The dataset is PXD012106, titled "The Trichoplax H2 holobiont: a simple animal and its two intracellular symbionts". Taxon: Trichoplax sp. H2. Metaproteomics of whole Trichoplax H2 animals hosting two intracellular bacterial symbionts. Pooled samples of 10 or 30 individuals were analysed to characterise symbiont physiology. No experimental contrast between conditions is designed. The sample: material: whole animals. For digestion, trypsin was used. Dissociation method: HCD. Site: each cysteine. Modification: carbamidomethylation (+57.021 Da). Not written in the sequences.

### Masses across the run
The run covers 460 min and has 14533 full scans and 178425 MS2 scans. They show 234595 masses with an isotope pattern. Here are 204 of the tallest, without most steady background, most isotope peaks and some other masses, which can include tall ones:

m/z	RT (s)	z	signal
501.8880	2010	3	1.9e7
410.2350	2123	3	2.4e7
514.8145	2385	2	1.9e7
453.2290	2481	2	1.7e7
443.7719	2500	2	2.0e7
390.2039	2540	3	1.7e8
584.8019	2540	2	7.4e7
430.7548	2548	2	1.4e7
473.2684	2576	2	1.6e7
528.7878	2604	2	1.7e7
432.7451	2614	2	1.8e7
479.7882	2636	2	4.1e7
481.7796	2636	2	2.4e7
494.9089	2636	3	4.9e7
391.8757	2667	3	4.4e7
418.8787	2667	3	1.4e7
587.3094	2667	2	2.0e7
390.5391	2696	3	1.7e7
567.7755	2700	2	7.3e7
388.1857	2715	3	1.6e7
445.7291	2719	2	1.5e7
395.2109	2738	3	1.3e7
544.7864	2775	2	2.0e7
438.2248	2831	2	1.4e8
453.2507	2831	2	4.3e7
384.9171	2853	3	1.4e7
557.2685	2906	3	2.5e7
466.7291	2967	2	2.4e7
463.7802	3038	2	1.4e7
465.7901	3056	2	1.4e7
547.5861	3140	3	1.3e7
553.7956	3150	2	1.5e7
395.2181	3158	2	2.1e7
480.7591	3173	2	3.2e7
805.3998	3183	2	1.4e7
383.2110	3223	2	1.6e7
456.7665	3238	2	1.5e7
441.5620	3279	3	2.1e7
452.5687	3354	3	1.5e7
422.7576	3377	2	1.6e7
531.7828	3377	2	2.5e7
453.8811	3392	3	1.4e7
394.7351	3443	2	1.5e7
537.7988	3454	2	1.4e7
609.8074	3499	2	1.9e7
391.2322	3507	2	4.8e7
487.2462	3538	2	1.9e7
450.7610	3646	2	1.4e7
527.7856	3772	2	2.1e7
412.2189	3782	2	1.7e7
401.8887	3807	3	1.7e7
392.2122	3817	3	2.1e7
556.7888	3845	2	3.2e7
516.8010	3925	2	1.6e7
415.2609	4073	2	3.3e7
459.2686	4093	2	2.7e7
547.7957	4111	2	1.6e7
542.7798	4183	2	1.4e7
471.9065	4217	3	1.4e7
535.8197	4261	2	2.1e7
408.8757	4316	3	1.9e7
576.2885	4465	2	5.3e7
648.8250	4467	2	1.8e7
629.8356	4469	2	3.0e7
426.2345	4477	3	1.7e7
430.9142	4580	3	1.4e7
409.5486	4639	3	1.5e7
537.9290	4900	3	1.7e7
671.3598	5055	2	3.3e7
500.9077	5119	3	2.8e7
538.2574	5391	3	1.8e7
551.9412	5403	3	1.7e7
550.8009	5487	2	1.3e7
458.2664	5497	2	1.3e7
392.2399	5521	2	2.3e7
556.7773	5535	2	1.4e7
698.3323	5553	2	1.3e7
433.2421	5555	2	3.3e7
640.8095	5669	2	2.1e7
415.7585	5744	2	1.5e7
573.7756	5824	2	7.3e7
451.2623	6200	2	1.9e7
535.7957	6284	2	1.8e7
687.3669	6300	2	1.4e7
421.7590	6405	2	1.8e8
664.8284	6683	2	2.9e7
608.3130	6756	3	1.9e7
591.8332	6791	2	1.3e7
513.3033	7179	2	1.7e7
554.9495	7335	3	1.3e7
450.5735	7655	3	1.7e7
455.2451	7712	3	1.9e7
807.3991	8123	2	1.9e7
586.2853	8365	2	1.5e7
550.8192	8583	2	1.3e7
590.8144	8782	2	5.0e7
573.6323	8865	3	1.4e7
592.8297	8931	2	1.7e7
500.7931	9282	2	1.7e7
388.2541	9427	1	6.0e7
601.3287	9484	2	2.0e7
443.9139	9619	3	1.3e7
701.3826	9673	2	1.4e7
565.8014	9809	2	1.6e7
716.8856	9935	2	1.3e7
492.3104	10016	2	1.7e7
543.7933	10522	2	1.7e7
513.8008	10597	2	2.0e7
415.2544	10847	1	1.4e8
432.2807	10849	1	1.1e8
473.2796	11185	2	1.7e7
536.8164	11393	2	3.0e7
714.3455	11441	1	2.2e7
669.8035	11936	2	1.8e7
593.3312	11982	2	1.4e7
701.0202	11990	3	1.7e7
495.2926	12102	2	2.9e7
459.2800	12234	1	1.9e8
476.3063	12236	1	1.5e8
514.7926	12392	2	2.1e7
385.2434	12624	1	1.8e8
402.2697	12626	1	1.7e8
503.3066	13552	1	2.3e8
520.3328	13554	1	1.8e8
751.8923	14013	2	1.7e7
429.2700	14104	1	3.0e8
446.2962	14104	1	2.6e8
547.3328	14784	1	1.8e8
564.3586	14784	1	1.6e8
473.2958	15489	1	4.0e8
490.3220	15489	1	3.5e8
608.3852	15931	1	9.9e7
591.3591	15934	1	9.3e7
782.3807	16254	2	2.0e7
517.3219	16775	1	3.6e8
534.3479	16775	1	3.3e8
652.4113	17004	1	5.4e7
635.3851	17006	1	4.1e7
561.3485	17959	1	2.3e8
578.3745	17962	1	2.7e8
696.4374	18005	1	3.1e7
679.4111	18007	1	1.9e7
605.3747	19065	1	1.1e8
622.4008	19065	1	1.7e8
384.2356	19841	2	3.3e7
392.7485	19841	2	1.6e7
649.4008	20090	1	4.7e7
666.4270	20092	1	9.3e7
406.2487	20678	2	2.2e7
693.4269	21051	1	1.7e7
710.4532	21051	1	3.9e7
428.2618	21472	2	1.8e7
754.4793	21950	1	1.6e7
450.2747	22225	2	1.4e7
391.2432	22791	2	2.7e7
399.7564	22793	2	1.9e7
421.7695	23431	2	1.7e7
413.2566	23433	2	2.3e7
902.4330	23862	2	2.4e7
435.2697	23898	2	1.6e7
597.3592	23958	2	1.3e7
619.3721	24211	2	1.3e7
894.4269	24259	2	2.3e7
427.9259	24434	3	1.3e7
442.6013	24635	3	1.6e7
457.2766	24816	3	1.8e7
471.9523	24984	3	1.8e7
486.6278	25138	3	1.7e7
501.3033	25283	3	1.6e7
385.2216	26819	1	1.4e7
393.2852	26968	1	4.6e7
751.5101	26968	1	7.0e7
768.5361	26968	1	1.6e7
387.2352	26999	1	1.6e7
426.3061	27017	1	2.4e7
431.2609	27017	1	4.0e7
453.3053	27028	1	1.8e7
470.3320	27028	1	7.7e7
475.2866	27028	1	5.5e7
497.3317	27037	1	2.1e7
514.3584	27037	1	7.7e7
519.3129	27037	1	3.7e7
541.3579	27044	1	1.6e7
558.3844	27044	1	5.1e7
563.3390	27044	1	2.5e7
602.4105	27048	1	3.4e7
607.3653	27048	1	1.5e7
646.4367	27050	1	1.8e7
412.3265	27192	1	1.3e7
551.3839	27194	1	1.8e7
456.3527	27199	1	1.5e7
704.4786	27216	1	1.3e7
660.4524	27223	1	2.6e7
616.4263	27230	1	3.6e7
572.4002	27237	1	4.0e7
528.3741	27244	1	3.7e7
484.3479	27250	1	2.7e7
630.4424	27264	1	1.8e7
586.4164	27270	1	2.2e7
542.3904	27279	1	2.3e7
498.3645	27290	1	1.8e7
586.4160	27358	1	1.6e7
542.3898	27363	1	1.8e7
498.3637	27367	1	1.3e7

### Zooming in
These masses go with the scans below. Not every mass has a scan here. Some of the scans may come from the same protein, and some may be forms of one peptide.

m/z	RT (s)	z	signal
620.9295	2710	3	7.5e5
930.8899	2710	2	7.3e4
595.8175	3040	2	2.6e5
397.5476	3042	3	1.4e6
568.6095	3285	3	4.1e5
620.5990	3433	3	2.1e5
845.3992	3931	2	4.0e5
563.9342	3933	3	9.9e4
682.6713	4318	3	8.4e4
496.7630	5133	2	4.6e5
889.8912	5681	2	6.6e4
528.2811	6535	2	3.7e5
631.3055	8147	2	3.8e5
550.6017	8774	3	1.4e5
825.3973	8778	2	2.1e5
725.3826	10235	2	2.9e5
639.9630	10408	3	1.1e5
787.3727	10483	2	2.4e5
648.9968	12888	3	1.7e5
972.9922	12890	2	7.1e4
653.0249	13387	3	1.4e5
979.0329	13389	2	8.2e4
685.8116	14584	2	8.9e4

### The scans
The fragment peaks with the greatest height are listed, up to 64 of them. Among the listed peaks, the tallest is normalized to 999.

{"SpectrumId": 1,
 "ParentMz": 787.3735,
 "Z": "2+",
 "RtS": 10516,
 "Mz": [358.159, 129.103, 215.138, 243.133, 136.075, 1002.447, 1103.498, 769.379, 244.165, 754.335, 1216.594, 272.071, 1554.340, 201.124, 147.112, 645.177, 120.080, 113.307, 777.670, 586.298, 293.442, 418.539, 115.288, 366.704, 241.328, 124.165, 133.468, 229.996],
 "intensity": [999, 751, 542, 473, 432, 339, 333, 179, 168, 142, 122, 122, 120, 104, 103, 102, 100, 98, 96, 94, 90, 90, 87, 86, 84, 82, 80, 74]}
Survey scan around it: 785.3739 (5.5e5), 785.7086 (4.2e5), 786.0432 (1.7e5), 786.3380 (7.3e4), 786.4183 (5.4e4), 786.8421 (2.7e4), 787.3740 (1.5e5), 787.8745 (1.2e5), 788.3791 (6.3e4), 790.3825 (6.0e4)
Identified fragments: 147.112 y1 | 754.335 y6 | 1002.447 y8 | 1103.498 y9 | 243.133 b2 | 358.159 b3 | 129.103 y1-H2O | 215.138 a2 | 120.080 Imm-F | 136.075 Imm-Y
Best hit: LEDLTTFNDSYQK, probability 99%
From: SH3 domain-containing protein (TRIADDRAFT_50721, B3S5Q2, Trichoplax adhaerens)

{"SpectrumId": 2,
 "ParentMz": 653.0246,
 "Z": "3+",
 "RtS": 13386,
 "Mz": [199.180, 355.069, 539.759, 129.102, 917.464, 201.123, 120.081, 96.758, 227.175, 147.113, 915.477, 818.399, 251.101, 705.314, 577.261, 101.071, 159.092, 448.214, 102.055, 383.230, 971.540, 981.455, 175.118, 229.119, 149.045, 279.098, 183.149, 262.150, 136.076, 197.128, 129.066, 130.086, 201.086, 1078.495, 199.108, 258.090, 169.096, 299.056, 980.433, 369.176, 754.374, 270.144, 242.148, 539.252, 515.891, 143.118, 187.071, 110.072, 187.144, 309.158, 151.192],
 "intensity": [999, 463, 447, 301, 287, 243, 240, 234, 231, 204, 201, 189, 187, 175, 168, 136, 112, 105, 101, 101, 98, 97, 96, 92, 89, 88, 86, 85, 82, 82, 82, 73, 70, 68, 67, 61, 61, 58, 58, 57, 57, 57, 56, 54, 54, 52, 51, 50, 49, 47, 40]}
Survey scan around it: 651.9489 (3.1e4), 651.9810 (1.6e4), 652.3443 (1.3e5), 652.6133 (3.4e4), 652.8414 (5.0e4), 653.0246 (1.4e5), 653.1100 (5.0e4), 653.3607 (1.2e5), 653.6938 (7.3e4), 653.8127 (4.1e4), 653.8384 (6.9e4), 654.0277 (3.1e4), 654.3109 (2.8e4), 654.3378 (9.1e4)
Identified fragments: 175.118 y1 | 262.150 y2 | 448.214 y4 | 577.261 y5 | 705.314 y6 | 818.399 y7 | 917.464 y8 | 227.175 b2 | 383.230 b4-H2O | 199.180 a2 | 101.071 Imm-Q | 102.055 Imm-E
Best hit: IISSIPTQTVVLQEGESR, probability 90%
From: Ig-like domain-containing protein (TRIADDRAFT_55979, B3RTM6, Trichoplax adhaerens)

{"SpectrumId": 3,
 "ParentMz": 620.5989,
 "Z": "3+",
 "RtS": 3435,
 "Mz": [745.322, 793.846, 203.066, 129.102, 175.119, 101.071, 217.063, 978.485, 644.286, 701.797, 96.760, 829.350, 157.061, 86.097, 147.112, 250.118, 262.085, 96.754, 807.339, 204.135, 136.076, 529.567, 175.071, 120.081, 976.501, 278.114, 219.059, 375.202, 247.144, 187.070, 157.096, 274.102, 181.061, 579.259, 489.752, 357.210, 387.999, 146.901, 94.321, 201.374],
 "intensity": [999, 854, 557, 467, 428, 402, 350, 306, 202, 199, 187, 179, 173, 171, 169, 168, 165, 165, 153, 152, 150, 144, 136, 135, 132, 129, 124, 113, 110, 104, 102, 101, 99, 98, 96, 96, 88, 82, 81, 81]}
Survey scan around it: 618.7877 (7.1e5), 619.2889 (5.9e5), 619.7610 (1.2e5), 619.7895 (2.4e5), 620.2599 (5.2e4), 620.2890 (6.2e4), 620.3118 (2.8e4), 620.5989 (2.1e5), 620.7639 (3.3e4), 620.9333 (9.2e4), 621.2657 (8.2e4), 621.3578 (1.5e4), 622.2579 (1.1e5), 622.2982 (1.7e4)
Identified fragments: 175.119 y1 | 644.286 y11++ | 701.797 y12++ | 745.322 y13++ | 793.846 y14++ | 529.567 y14+++ | 829.350 y15++ | 203.066 b2 | 274.102 b3 | 175.071 a2 | 187.070 int DA | 250.118 int YN-CO | 278.114 int YN | 136.076 Imm-Y
Best hit: SDAPSDSGMSETSYNRR, probability 90%
From: Ig-like domain-containing protein (TRIADDRAFT_55979, B3RTM6, Trichoplax adhaerens)

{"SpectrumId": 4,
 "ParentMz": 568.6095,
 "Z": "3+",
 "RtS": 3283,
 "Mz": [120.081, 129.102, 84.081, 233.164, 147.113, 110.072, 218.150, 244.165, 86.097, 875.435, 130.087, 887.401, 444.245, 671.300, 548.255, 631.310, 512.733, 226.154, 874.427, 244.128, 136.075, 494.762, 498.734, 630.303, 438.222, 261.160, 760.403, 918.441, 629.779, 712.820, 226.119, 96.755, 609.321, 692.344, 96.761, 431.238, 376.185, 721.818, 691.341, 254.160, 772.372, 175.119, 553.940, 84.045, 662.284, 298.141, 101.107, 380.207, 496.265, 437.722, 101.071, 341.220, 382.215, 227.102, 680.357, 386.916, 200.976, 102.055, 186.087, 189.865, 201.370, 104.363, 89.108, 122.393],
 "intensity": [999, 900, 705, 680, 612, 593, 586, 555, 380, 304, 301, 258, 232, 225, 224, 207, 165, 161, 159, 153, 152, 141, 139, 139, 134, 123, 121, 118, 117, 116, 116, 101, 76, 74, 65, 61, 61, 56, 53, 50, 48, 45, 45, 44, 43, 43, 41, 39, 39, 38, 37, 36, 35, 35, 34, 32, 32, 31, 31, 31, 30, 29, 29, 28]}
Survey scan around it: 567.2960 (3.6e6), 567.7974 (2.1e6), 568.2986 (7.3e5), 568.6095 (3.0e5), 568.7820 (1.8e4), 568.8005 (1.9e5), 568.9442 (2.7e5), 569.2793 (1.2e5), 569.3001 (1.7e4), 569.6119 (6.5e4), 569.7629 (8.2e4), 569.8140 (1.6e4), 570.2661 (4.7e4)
Identified fragments: 147.113 y1 | 244.165 y2 | 609.321 y5 | 680.357 y6 | 254.160 b2 | 382.215 b3 | 496.265 b4 | 772.372 b6 | 887.401 b7 | 512.733 b8++ | 548.255 b9++ | 629.779 b10++ | 129.102 y1-H2O | 130.087 y1-NH3 | 226.154 y2-H2O | 671.300 b11-H2O++ | 721.818 b12-H2O++ | 226.119 int PQ | 84.045 Imm-E-H2O | 84.081 Imm-K-NH3 | 101.071 Imm-Q | 101.107 Imm-K | 102.055 Imm-E | 110.072 Imm-H | 120.081 Imm-F | 136.075 Imm-Y
Best hit: RPQNFEDHAYTTPK, probability 99%
From: Ig-like domain-containing protein (TRIADDRAFT_55979, B3RTM6, Trichoplax adhaerens)

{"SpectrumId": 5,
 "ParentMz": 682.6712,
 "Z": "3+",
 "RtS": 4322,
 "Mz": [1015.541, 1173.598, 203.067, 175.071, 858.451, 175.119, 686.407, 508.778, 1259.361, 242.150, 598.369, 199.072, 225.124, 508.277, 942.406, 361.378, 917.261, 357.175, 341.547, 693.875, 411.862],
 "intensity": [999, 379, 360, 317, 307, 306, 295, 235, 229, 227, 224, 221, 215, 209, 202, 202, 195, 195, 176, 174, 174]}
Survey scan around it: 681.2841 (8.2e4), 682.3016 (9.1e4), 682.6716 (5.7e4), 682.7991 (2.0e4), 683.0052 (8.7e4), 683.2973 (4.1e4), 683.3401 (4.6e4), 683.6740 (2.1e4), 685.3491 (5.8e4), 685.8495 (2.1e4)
Identified fragments: 1015.541 y9 | 508.277 y9++ | 1173.598 y11 | 693.875 y13++ | 242.150 b2 | 357.175 b3 | 225.124 b2-NH3 | 942.406 b9-H2O | 175.071 int SS | 203.067 int DS | 508.778 y9++ isotope
Best hit: IQDSSENVSAPENTAKVEK, probability 90%
From: SH3 domain-containing protein (TRIADDRAFT_50721, B3S5Q2, Trichoplax adhaerens)

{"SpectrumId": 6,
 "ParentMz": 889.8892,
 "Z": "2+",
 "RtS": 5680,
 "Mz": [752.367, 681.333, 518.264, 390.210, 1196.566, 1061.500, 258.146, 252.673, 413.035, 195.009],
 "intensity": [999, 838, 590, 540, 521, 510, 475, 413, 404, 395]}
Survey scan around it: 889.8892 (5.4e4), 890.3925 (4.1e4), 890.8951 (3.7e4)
Identified fragments: 390.210 y3 | 518.264 y4 | 681.333 y5 | 752.367 y6 | 1196.566 y10
Best hit: SSTGSYGCNIAYQSQR, probability 90%
From: Ig-like domain-containing protein (TRIADDRAFT_55979, B3RTM6, Trichoplax adhaerens)

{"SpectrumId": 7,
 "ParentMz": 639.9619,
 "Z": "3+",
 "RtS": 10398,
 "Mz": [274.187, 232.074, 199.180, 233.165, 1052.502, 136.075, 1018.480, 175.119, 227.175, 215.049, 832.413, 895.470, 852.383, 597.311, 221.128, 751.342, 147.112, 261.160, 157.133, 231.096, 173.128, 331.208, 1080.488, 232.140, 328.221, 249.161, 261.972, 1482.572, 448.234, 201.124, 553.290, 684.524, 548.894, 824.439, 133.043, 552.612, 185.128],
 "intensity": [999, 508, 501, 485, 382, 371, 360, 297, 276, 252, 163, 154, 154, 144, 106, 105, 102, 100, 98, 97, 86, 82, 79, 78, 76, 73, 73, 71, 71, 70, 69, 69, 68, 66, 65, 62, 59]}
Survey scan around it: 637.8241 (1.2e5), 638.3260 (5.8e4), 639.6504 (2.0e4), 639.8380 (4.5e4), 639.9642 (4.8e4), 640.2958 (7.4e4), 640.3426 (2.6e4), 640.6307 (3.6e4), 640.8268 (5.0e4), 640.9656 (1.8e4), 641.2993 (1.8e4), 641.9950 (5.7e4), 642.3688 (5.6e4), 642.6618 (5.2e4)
Identified fragments: 175.119 y1 | 274.187 y2 | 597.311 y5 | 824.439 y7 | 895.470 y8 | 448.234 y8++ | 232.074 b2 | 553.290 y10-H2O++ | 133.043 Imm-C(cam)
Best hit: ACFTEADEVANLHADVR, probability 90%
From: SH3 domain-containing protein (TRIADDRAFT_50721, B3S5Q2, Trichoplax adhaerens)

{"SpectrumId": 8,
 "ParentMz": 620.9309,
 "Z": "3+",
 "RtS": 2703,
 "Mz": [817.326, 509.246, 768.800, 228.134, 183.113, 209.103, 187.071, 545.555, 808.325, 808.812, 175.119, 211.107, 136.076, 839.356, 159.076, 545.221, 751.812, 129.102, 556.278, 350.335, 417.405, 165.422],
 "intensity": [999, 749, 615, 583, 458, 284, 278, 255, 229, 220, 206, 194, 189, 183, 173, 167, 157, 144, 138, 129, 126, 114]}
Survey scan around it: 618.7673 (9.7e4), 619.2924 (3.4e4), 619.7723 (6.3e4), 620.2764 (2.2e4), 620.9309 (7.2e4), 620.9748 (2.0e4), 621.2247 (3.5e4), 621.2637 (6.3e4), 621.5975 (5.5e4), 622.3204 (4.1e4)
Identified fragments: 175.119 y1 | 509.246 y4 | 839.356 y7 | 768.800 y13++ | 817.326 y14++ | 545.221 y14+++ | 228.134 b2 | 808.325 y14-H2O++ | 808.812 y14-NH3++ | 211.107 b2-NH3 | 136.076 Imm-Y | 545.555 y14+++ isotope
Best hit: INPSNEDHDTNDGYNR, probability 90%
From: SH3 domain-containing protein (TRIADDRAFT_50721, B3S5Q2, Trichoplax adhaerens)

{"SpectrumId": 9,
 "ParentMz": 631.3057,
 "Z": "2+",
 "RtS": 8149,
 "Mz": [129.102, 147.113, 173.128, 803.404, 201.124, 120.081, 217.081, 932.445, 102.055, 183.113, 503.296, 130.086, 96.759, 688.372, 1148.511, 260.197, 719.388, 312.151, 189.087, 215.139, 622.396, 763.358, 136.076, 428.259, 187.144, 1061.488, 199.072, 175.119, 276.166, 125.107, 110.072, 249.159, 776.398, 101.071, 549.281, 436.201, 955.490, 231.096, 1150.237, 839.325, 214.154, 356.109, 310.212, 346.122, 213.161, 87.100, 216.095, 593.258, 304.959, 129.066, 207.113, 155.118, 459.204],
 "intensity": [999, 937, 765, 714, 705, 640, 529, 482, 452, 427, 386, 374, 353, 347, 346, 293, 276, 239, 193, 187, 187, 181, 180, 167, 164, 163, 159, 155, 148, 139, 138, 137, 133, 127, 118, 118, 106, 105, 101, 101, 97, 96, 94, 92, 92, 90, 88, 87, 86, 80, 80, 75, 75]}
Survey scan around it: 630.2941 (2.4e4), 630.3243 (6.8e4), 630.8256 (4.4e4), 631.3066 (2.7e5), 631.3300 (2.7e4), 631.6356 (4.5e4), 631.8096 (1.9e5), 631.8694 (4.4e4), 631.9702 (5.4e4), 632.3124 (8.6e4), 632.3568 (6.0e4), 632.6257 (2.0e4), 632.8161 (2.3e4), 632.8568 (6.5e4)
Identified fragments: 147.113 y1 | 260.197 y2 | 503.296 y4 | 688.372 y6 | 803.404 y7 | 932.445 y8 | 1061.488 y9 | 1148.511 y10 | 201.124 b2 | 459.204 b4 | 129.102 y1-H2O | 130.086 y1-NH3 | 183.113 b2-H2O | 312.151 b3-H2O | 173.128 a2 | 189.087 int SE-CO | 199.072 int SE-H2O | 217.081 int SE | 346.122 int SEE | 101.071 Imm-Q | 102.055 Imm-E
Best hit: LSEEDGQGWIK, probability 99%
From: SH3 domain-containing protein (TRIADDRAFT_50721, B3S5Q2, Trichoplax adhaerens)

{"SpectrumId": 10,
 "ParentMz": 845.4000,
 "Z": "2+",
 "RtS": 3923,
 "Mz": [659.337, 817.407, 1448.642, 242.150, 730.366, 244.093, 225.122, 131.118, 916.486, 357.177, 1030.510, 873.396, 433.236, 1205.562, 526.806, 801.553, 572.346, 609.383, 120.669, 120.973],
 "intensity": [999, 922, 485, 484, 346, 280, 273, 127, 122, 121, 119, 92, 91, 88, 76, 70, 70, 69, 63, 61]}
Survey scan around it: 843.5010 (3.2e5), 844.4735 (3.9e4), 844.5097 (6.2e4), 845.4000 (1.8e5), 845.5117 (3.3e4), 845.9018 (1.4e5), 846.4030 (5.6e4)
Against scan 5, the neutral mass is about 356.21 Da lighter. Shared peaks include scan 5's b2 and b3. Shifted by that mass: that scan's y9 to 659.337 (y6 here), y11 to 817.407 (y8 here).
Identified fragments: 433.236 y4 | 659.337 y6 | 730.366 y7 | 817.407 y8 | 916.486 y9 | 1030.510 y10 | 1448.642 y14 | 242.150 b2 | 357.177 b3 | 873.396 b8 | 225.122 b2-NH3 | 244.093 int QD
Best hit: IQDSSENVSAPENTAK, probability 99%
From: SH3 domain-containing protein (TRIADDRAFT_50721, B3S5Q2, Trichoplax adhaerens)

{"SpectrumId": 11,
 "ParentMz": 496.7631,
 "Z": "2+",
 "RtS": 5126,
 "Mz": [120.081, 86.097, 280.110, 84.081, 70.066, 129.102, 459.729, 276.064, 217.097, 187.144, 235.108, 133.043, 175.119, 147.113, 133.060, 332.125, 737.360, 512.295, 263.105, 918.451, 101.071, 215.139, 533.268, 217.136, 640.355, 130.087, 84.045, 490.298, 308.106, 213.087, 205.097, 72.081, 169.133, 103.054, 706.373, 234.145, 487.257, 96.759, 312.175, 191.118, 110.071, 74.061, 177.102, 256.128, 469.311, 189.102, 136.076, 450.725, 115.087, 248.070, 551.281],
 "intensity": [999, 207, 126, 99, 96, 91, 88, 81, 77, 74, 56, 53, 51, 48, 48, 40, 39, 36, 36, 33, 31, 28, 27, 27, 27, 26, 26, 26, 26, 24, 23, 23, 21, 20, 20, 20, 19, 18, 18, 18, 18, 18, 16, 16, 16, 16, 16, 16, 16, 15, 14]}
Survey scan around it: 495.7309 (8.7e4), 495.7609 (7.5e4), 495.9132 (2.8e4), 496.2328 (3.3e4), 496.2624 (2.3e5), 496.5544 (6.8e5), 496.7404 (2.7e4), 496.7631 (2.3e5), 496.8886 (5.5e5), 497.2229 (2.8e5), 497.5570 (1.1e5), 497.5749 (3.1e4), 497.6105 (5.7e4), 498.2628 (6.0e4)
Identified fragments: 175.119 y1 | 737.360 y7 | 115.087 a2 | 72.081 Imm-V | 74.061 Imm-T | 86.097 Imm-L/I
Best hit: AAIGSVSTMR, probability 60% or FGFQTVHR with an M+1 precursor, probability 5%
Different peptides fit this precursor.
From: Ig-like domain-containing protein (TRIADDRAFT_55979, B3RTM6, Trichoplax adhaerens), if the peptide is right

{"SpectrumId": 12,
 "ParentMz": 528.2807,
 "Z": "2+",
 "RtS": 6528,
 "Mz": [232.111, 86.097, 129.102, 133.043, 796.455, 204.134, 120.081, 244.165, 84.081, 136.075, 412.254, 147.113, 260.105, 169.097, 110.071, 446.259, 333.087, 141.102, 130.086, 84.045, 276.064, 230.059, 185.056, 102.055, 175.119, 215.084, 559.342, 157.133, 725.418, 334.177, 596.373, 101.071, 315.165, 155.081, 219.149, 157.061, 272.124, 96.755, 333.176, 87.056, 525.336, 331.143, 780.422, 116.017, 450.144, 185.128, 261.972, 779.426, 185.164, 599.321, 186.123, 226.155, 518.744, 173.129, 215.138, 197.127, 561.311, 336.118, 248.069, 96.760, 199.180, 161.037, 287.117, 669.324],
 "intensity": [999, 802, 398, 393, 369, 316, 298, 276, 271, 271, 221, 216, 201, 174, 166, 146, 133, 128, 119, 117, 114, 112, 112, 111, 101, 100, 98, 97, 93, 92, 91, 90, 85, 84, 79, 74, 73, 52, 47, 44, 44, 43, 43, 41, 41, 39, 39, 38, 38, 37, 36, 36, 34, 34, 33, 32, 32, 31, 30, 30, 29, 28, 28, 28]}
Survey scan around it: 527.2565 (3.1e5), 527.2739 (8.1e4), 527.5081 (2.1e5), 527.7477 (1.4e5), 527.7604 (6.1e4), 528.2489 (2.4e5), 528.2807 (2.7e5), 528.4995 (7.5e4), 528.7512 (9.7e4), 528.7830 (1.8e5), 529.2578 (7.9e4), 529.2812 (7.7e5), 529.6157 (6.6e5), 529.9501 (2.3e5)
Identified fragments: 147.113 y1 | 244.165 y2 | 412.254 y4 | 525.336 y5 | 596.373 y6 | 725.418 y7 | 796.455 y8 | 260.105 b2 | 331.143 b3 | 129.102 y1-H2O | 130.086 y1-NH3 | 226.155 y2-H2O | 779.426 y8-NH3 | 133.043 a1 | 232.111 a2 | 141.102 int PA-CO | 157.133 int AL-CO | 169.097 int PA | 185.128 int AL | 272.124 int AEA | 84.045 Imm-E-H2O | 84.081 Imm-K-NH3 | 86.097 Imm-L/I | 102.055 Imm-E
Best hit: CVAEALPAPK, probability 99%
From: Ig-like domain-containing protein (TRIADDRAFT_55979, B3RTM6, Trichoplax adhaerens)
Further peaks fit a co-eluting peptide: CDGYILEGK [z=2] - 204.134 y2 | 276.064 b2 | 333.087 b3 | 333.176 y3 | 446.259 y4 | 559.342 y5

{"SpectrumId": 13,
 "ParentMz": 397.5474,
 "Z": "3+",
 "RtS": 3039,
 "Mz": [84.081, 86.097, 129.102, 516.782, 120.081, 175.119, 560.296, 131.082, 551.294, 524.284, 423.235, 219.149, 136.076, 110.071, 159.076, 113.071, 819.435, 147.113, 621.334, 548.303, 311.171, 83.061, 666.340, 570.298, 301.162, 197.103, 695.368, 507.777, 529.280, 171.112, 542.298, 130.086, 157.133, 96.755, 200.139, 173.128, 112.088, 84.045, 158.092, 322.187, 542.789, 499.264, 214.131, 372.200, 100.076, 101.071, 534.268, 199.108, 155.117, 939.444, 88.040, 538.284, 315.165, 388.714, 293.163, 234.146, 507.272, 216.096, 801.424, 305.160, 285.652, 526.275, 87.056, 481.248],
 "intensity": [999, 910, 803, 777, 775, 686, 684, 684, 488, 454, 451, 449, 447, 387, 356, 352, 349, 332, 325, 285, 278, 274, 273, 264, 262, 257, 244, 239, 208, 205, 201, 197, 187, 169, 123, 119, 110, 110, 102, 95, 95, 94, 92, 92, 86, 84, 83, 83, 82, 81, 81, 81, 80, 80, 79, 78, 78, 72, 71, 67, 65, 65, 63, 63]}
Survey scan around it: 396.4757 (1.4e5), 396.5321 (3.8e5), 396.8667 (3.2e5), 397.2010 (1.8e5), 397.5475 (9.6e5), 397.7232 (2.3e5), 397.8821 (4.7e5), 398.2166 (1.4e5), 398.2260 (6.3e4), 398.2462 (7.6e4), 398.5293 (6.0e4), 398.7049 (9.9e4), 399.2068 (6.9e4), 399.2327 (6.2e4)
Identified fragments: 175.119 y1 | 322.187 y2 | 423.235 y3 | 524.284 y4 | 621.334 y5 | 311.171 y5++ | 819.435 y7 | 516.782 y9++ | 560.296 y10++ | 159.076 b2 | 216.096 b3 | 372.200 b4 | 570.298 b6 | 285.652 b6++ | 158.092 y1-NH3 | 305.160 y2-NH3 | 801.424 y7-H2O | 507.777 y9-H2O++ | 551.294 y10-H2O++ | 131.082 a2 | 171.112 int PT-CO | 199.108 int PT | 214.131 int GR | 301.162 int SGR | 112.088 Imm-R-NH3 | 120.081 Imm-F
Best hit: ASGRPTPTTFR, probability 99%
From: Ig-like domain-containing protein (TRIADDRAFT_55979, B3RTM6, Trichoplax adhaerens)

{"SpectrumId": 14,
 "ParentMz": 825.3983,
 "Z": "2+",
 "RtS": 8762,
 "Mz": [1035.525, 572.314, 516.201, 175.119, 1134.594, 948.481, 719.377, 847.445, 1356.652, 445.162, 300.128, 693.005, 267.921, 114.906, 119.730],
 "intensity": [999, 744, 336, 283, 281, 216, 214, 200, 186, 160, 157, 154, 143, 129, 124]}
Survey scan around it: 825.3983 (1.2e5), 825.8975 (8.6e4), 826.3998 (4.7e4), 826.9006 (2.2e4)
Identified fragments: 175.119 y1 | 572.314 y5 | 719.377 y6 | 847.445 y7 | 948.481 y8 | 1035.525 y9 | 1134.594 y10 | 445.162 b4 | 516.201 b5 | 300.128 int NNA
Best hit: DTNNAVSTQFPSNVR, probability 99%
From: Ig-like domain-containing protein (TRIADDRAFT_55979, B3RTM6, Trichoplax adhaerens)

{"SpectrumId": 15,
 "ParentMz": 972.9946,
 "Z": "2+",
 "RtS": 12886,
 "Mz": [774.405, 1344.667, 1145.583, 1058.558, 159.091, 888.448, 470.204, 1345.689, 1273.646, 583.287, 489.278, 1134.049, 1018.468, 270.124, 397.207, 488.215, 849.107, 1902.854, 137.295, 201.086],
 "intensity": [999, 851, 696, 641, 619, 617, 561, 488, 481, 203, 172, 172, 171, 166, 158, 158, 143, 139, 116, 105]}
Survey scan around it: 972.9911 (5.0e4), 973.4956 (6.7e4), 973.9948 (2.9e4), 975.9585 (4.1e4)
Identified fragments: 489.278 y4 | 774.405 y7 | 888.448 y8 | 1058.558 y10 | 1145.583 y11 | 1273.646 y12 | 1344.667 y13 | 201.086 b2 | 488.215 b4 | 470.204 b4-H2O | 583.287 b5-H2O | 159.091 Imm-W
Best hit: AEWTIAQSGINPTSNSIR, probability 99%
From: Ig-like domain-containing protein (TRIADDRAFT_55979, B3RTM6, Trichoplax adhaerens)

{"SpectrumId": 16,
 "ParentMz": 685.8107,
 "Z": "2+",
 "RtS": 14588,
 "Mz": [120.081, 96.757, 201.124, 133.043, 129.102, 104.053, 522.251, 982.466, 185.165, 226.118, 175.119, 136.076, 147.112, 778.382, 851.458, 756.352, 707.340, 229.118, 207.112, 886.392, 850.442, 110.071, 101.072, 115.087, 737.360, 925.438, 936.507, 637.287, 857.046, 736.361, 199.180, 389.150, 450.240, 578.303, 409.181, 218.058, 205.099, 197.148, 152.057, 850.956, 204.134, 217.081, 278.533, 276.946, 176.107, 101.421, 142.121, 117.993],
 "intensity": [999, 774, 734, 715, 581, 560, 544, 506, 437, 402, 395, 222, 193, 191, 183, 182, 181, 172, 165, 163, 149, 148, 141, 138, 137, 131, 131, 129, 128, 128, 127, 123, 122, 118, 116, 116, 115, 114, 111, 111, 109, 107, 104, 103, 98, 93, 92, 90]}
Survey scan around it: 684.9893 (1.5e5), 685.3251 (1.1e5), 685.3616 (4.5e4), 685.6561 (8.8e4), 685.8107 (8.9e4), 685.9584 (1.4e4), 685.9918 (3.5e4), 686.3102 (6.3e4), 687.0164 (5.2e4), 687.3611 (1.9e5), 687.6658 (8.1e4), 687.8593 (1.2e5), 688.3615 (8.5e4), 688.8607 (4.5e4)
Identified fragments: 175.119 y1 | 450.240 y4 | 578.303 y5 | 707.340 y6 | 778.382 y7 | 925.438 y8 | 982.466 y9 | 229.118 b2 | 389.150 b3 | 201.124 a2 | 101.072 Imm-Q | 120.081 Imm-F | 133.043 Imm-C(cam)
Best hit: DLCGFAEQFGAR, probability 99%
From: SH3 domain-containing protein (TRIADDRAFT_50721, B3S5Q2, Trichoplax adhaerens)

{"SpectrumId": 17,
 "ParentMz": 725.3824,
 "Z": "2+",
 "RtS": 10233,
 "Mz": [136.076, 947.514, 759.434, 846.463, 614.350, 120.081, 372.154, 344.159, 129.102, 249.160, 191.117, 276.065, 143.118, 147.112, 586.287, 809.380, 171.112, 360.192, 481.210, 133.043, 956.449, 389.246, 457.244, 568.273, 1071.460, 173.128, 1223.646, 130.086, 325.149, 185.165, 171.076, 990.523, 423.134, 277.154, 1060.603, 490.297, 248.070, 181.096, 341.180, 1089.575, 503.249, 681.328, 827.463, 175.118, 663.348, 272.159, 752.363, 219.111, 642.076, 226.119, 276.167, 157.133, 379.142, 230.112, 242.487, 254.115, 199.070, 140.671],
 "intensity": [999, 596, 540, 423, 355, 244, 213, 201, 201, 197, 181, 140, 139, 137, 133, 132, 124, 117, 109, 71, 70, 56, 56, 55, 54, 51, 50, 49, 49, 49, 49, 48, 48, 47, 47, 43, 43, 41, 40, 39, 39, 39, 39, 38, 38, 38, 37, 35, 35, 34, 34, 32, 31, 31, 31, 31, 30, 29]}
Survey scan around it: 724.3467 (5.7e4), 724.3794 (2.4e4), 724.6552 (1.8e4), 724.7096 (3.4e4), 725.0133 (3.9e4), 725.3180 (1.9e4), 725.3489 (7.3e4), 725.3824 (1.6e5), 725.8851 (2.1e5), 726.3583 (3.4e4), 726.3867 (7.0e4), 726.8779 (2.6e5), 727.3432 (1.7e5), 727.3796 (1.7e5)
Identified fragments: 175.118 y1 | 276.167 y2 | 389.246 y3 | 490.297 y4 | 759.434 y7 | 846.463 y8 | 947.514 y9 | 1060.603 y10 | 1223.646 y11 | 503.249 b4 | 372.154 b3-H2O | 586.287 b5-H2O | 249.160 int YL-CO | 277.154 int YL | 136.076 Imm-Y
Best hit: EPYLTSPTATITR, probability 99%
From: Ig-like domain-containing protein (TRIADDRAFT_55979, B3RTM6, Trichoplax adhaerens)

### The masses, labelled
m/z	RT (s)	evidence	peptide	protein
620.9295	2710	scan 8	INPSNEDHDTNDGYNR	SH3 domain-containing protein (B3S5Q2)
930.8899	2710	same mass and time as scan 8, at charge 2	INPSNEDHDTNDGYNR	SH3 domain-containing protein (B3S5Q2)
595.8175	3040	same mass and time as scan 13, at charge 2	ASGRPTPTTFR	Ig-like domain-containing protein (B3RTM6)
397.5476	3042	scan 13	ASGRPTPTTFR	Ig-like domain-containing protein (B3RTM6)
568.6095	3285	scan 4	RPQNFEDHAYTTPK	Ig-like domain-containing protein (B3RTM6)
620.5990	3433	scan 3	SDAPSDSGMSETSYNRR	Ig-like domain-containing protein (B3RTM6)
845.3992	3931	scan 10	IQDSSENVSAPENTAK	SH3 domain-containing protein (B3S5Q2)
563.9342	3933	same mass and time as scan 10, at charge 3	IQDSSENVSAPENTAK	SH3 domain-containing protein (B3S5Q2)
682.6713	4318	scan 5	IQDSSENVSAPENTAKVEK	SH3 domain-containing protein (B3S5Q2)
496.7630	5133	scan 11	AAIGSVSTMR (uncertain)	Ig-like domain-containing protein (B3RTM6), if the peptide is right
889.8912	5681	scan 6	SSTGSYGCNIAYQSQR	Ig-like domain-containing protein (B3RTM6)
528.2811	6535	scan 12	CVAEALPAPK	Ig-like domain-containing protein (B3RTM6)
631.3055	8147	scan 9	LSEEDGQGWIK	SH3 domain-containing protein (B3S5Q2)
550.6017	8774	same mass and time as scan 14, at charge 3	DTNNAVSTQFPSNVR	Ig-like domain-containing protein (B3RTM6)
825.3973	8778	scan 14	DTNNAVSTQFPSNVR	Ig-like domain-containing protein (B3RTM6)
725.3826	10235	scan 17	EPYLTSPTATITR	Ig-like domain-containing protein (B3RTM6)
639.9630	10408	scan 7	ACFTEADEVANLHADVR	SH3 domain-containing protein (B3S5Q2)
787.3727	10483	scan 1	LEDLTTFNDSYQK	SH3 domain-containing protein (B3S5Q2)
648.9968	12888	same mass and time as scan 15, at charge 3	AEWTIAQSGINPTSNSIR	Ig-like domain-containing protein (B3RTM6)
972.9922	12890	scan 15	AEWTIAQSGINPTSNSIR	Ig-like domain-containing protein (B3RTM6)
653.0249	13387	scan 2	IISSIPTQTVVLQEGESR	Ig-like domain-containing protein (B3RTM6)
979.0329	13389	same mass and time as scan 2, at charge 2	IISSIPTQTVVLQEGESR	Ig-like domain-containing protein (B3RTM6)
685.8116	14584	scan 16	DLCGFAEQFGAR	SH3 domain-containing protein (B3S5Q2)

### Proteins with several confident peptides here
- Scans 1, 5, 7, 8, 9, 10 and 16: 7 peptides of SH3 domain-containing protein (TRIADDRAFT_50721, B3S5Q2, Trichoplax adhaerens). These scans cover residues 95-111, 221-233, 291-302, 331-365 and 412-422 of its 440 residues.
- Scans 2, 3, 4, 6, 12, 13, 14, 15 and 17: 9 peptides of Ig-like domain-containing protein (TRIADDRAFT_55979, B3RTM6, Trichoplax adhaerens). These scans cover residues 50-64, 132-142, 304-319, 355-364, 423-440, 710-727, 819-845 and 1062-1078 of its 1330 residues. Scan 11 may belong here too.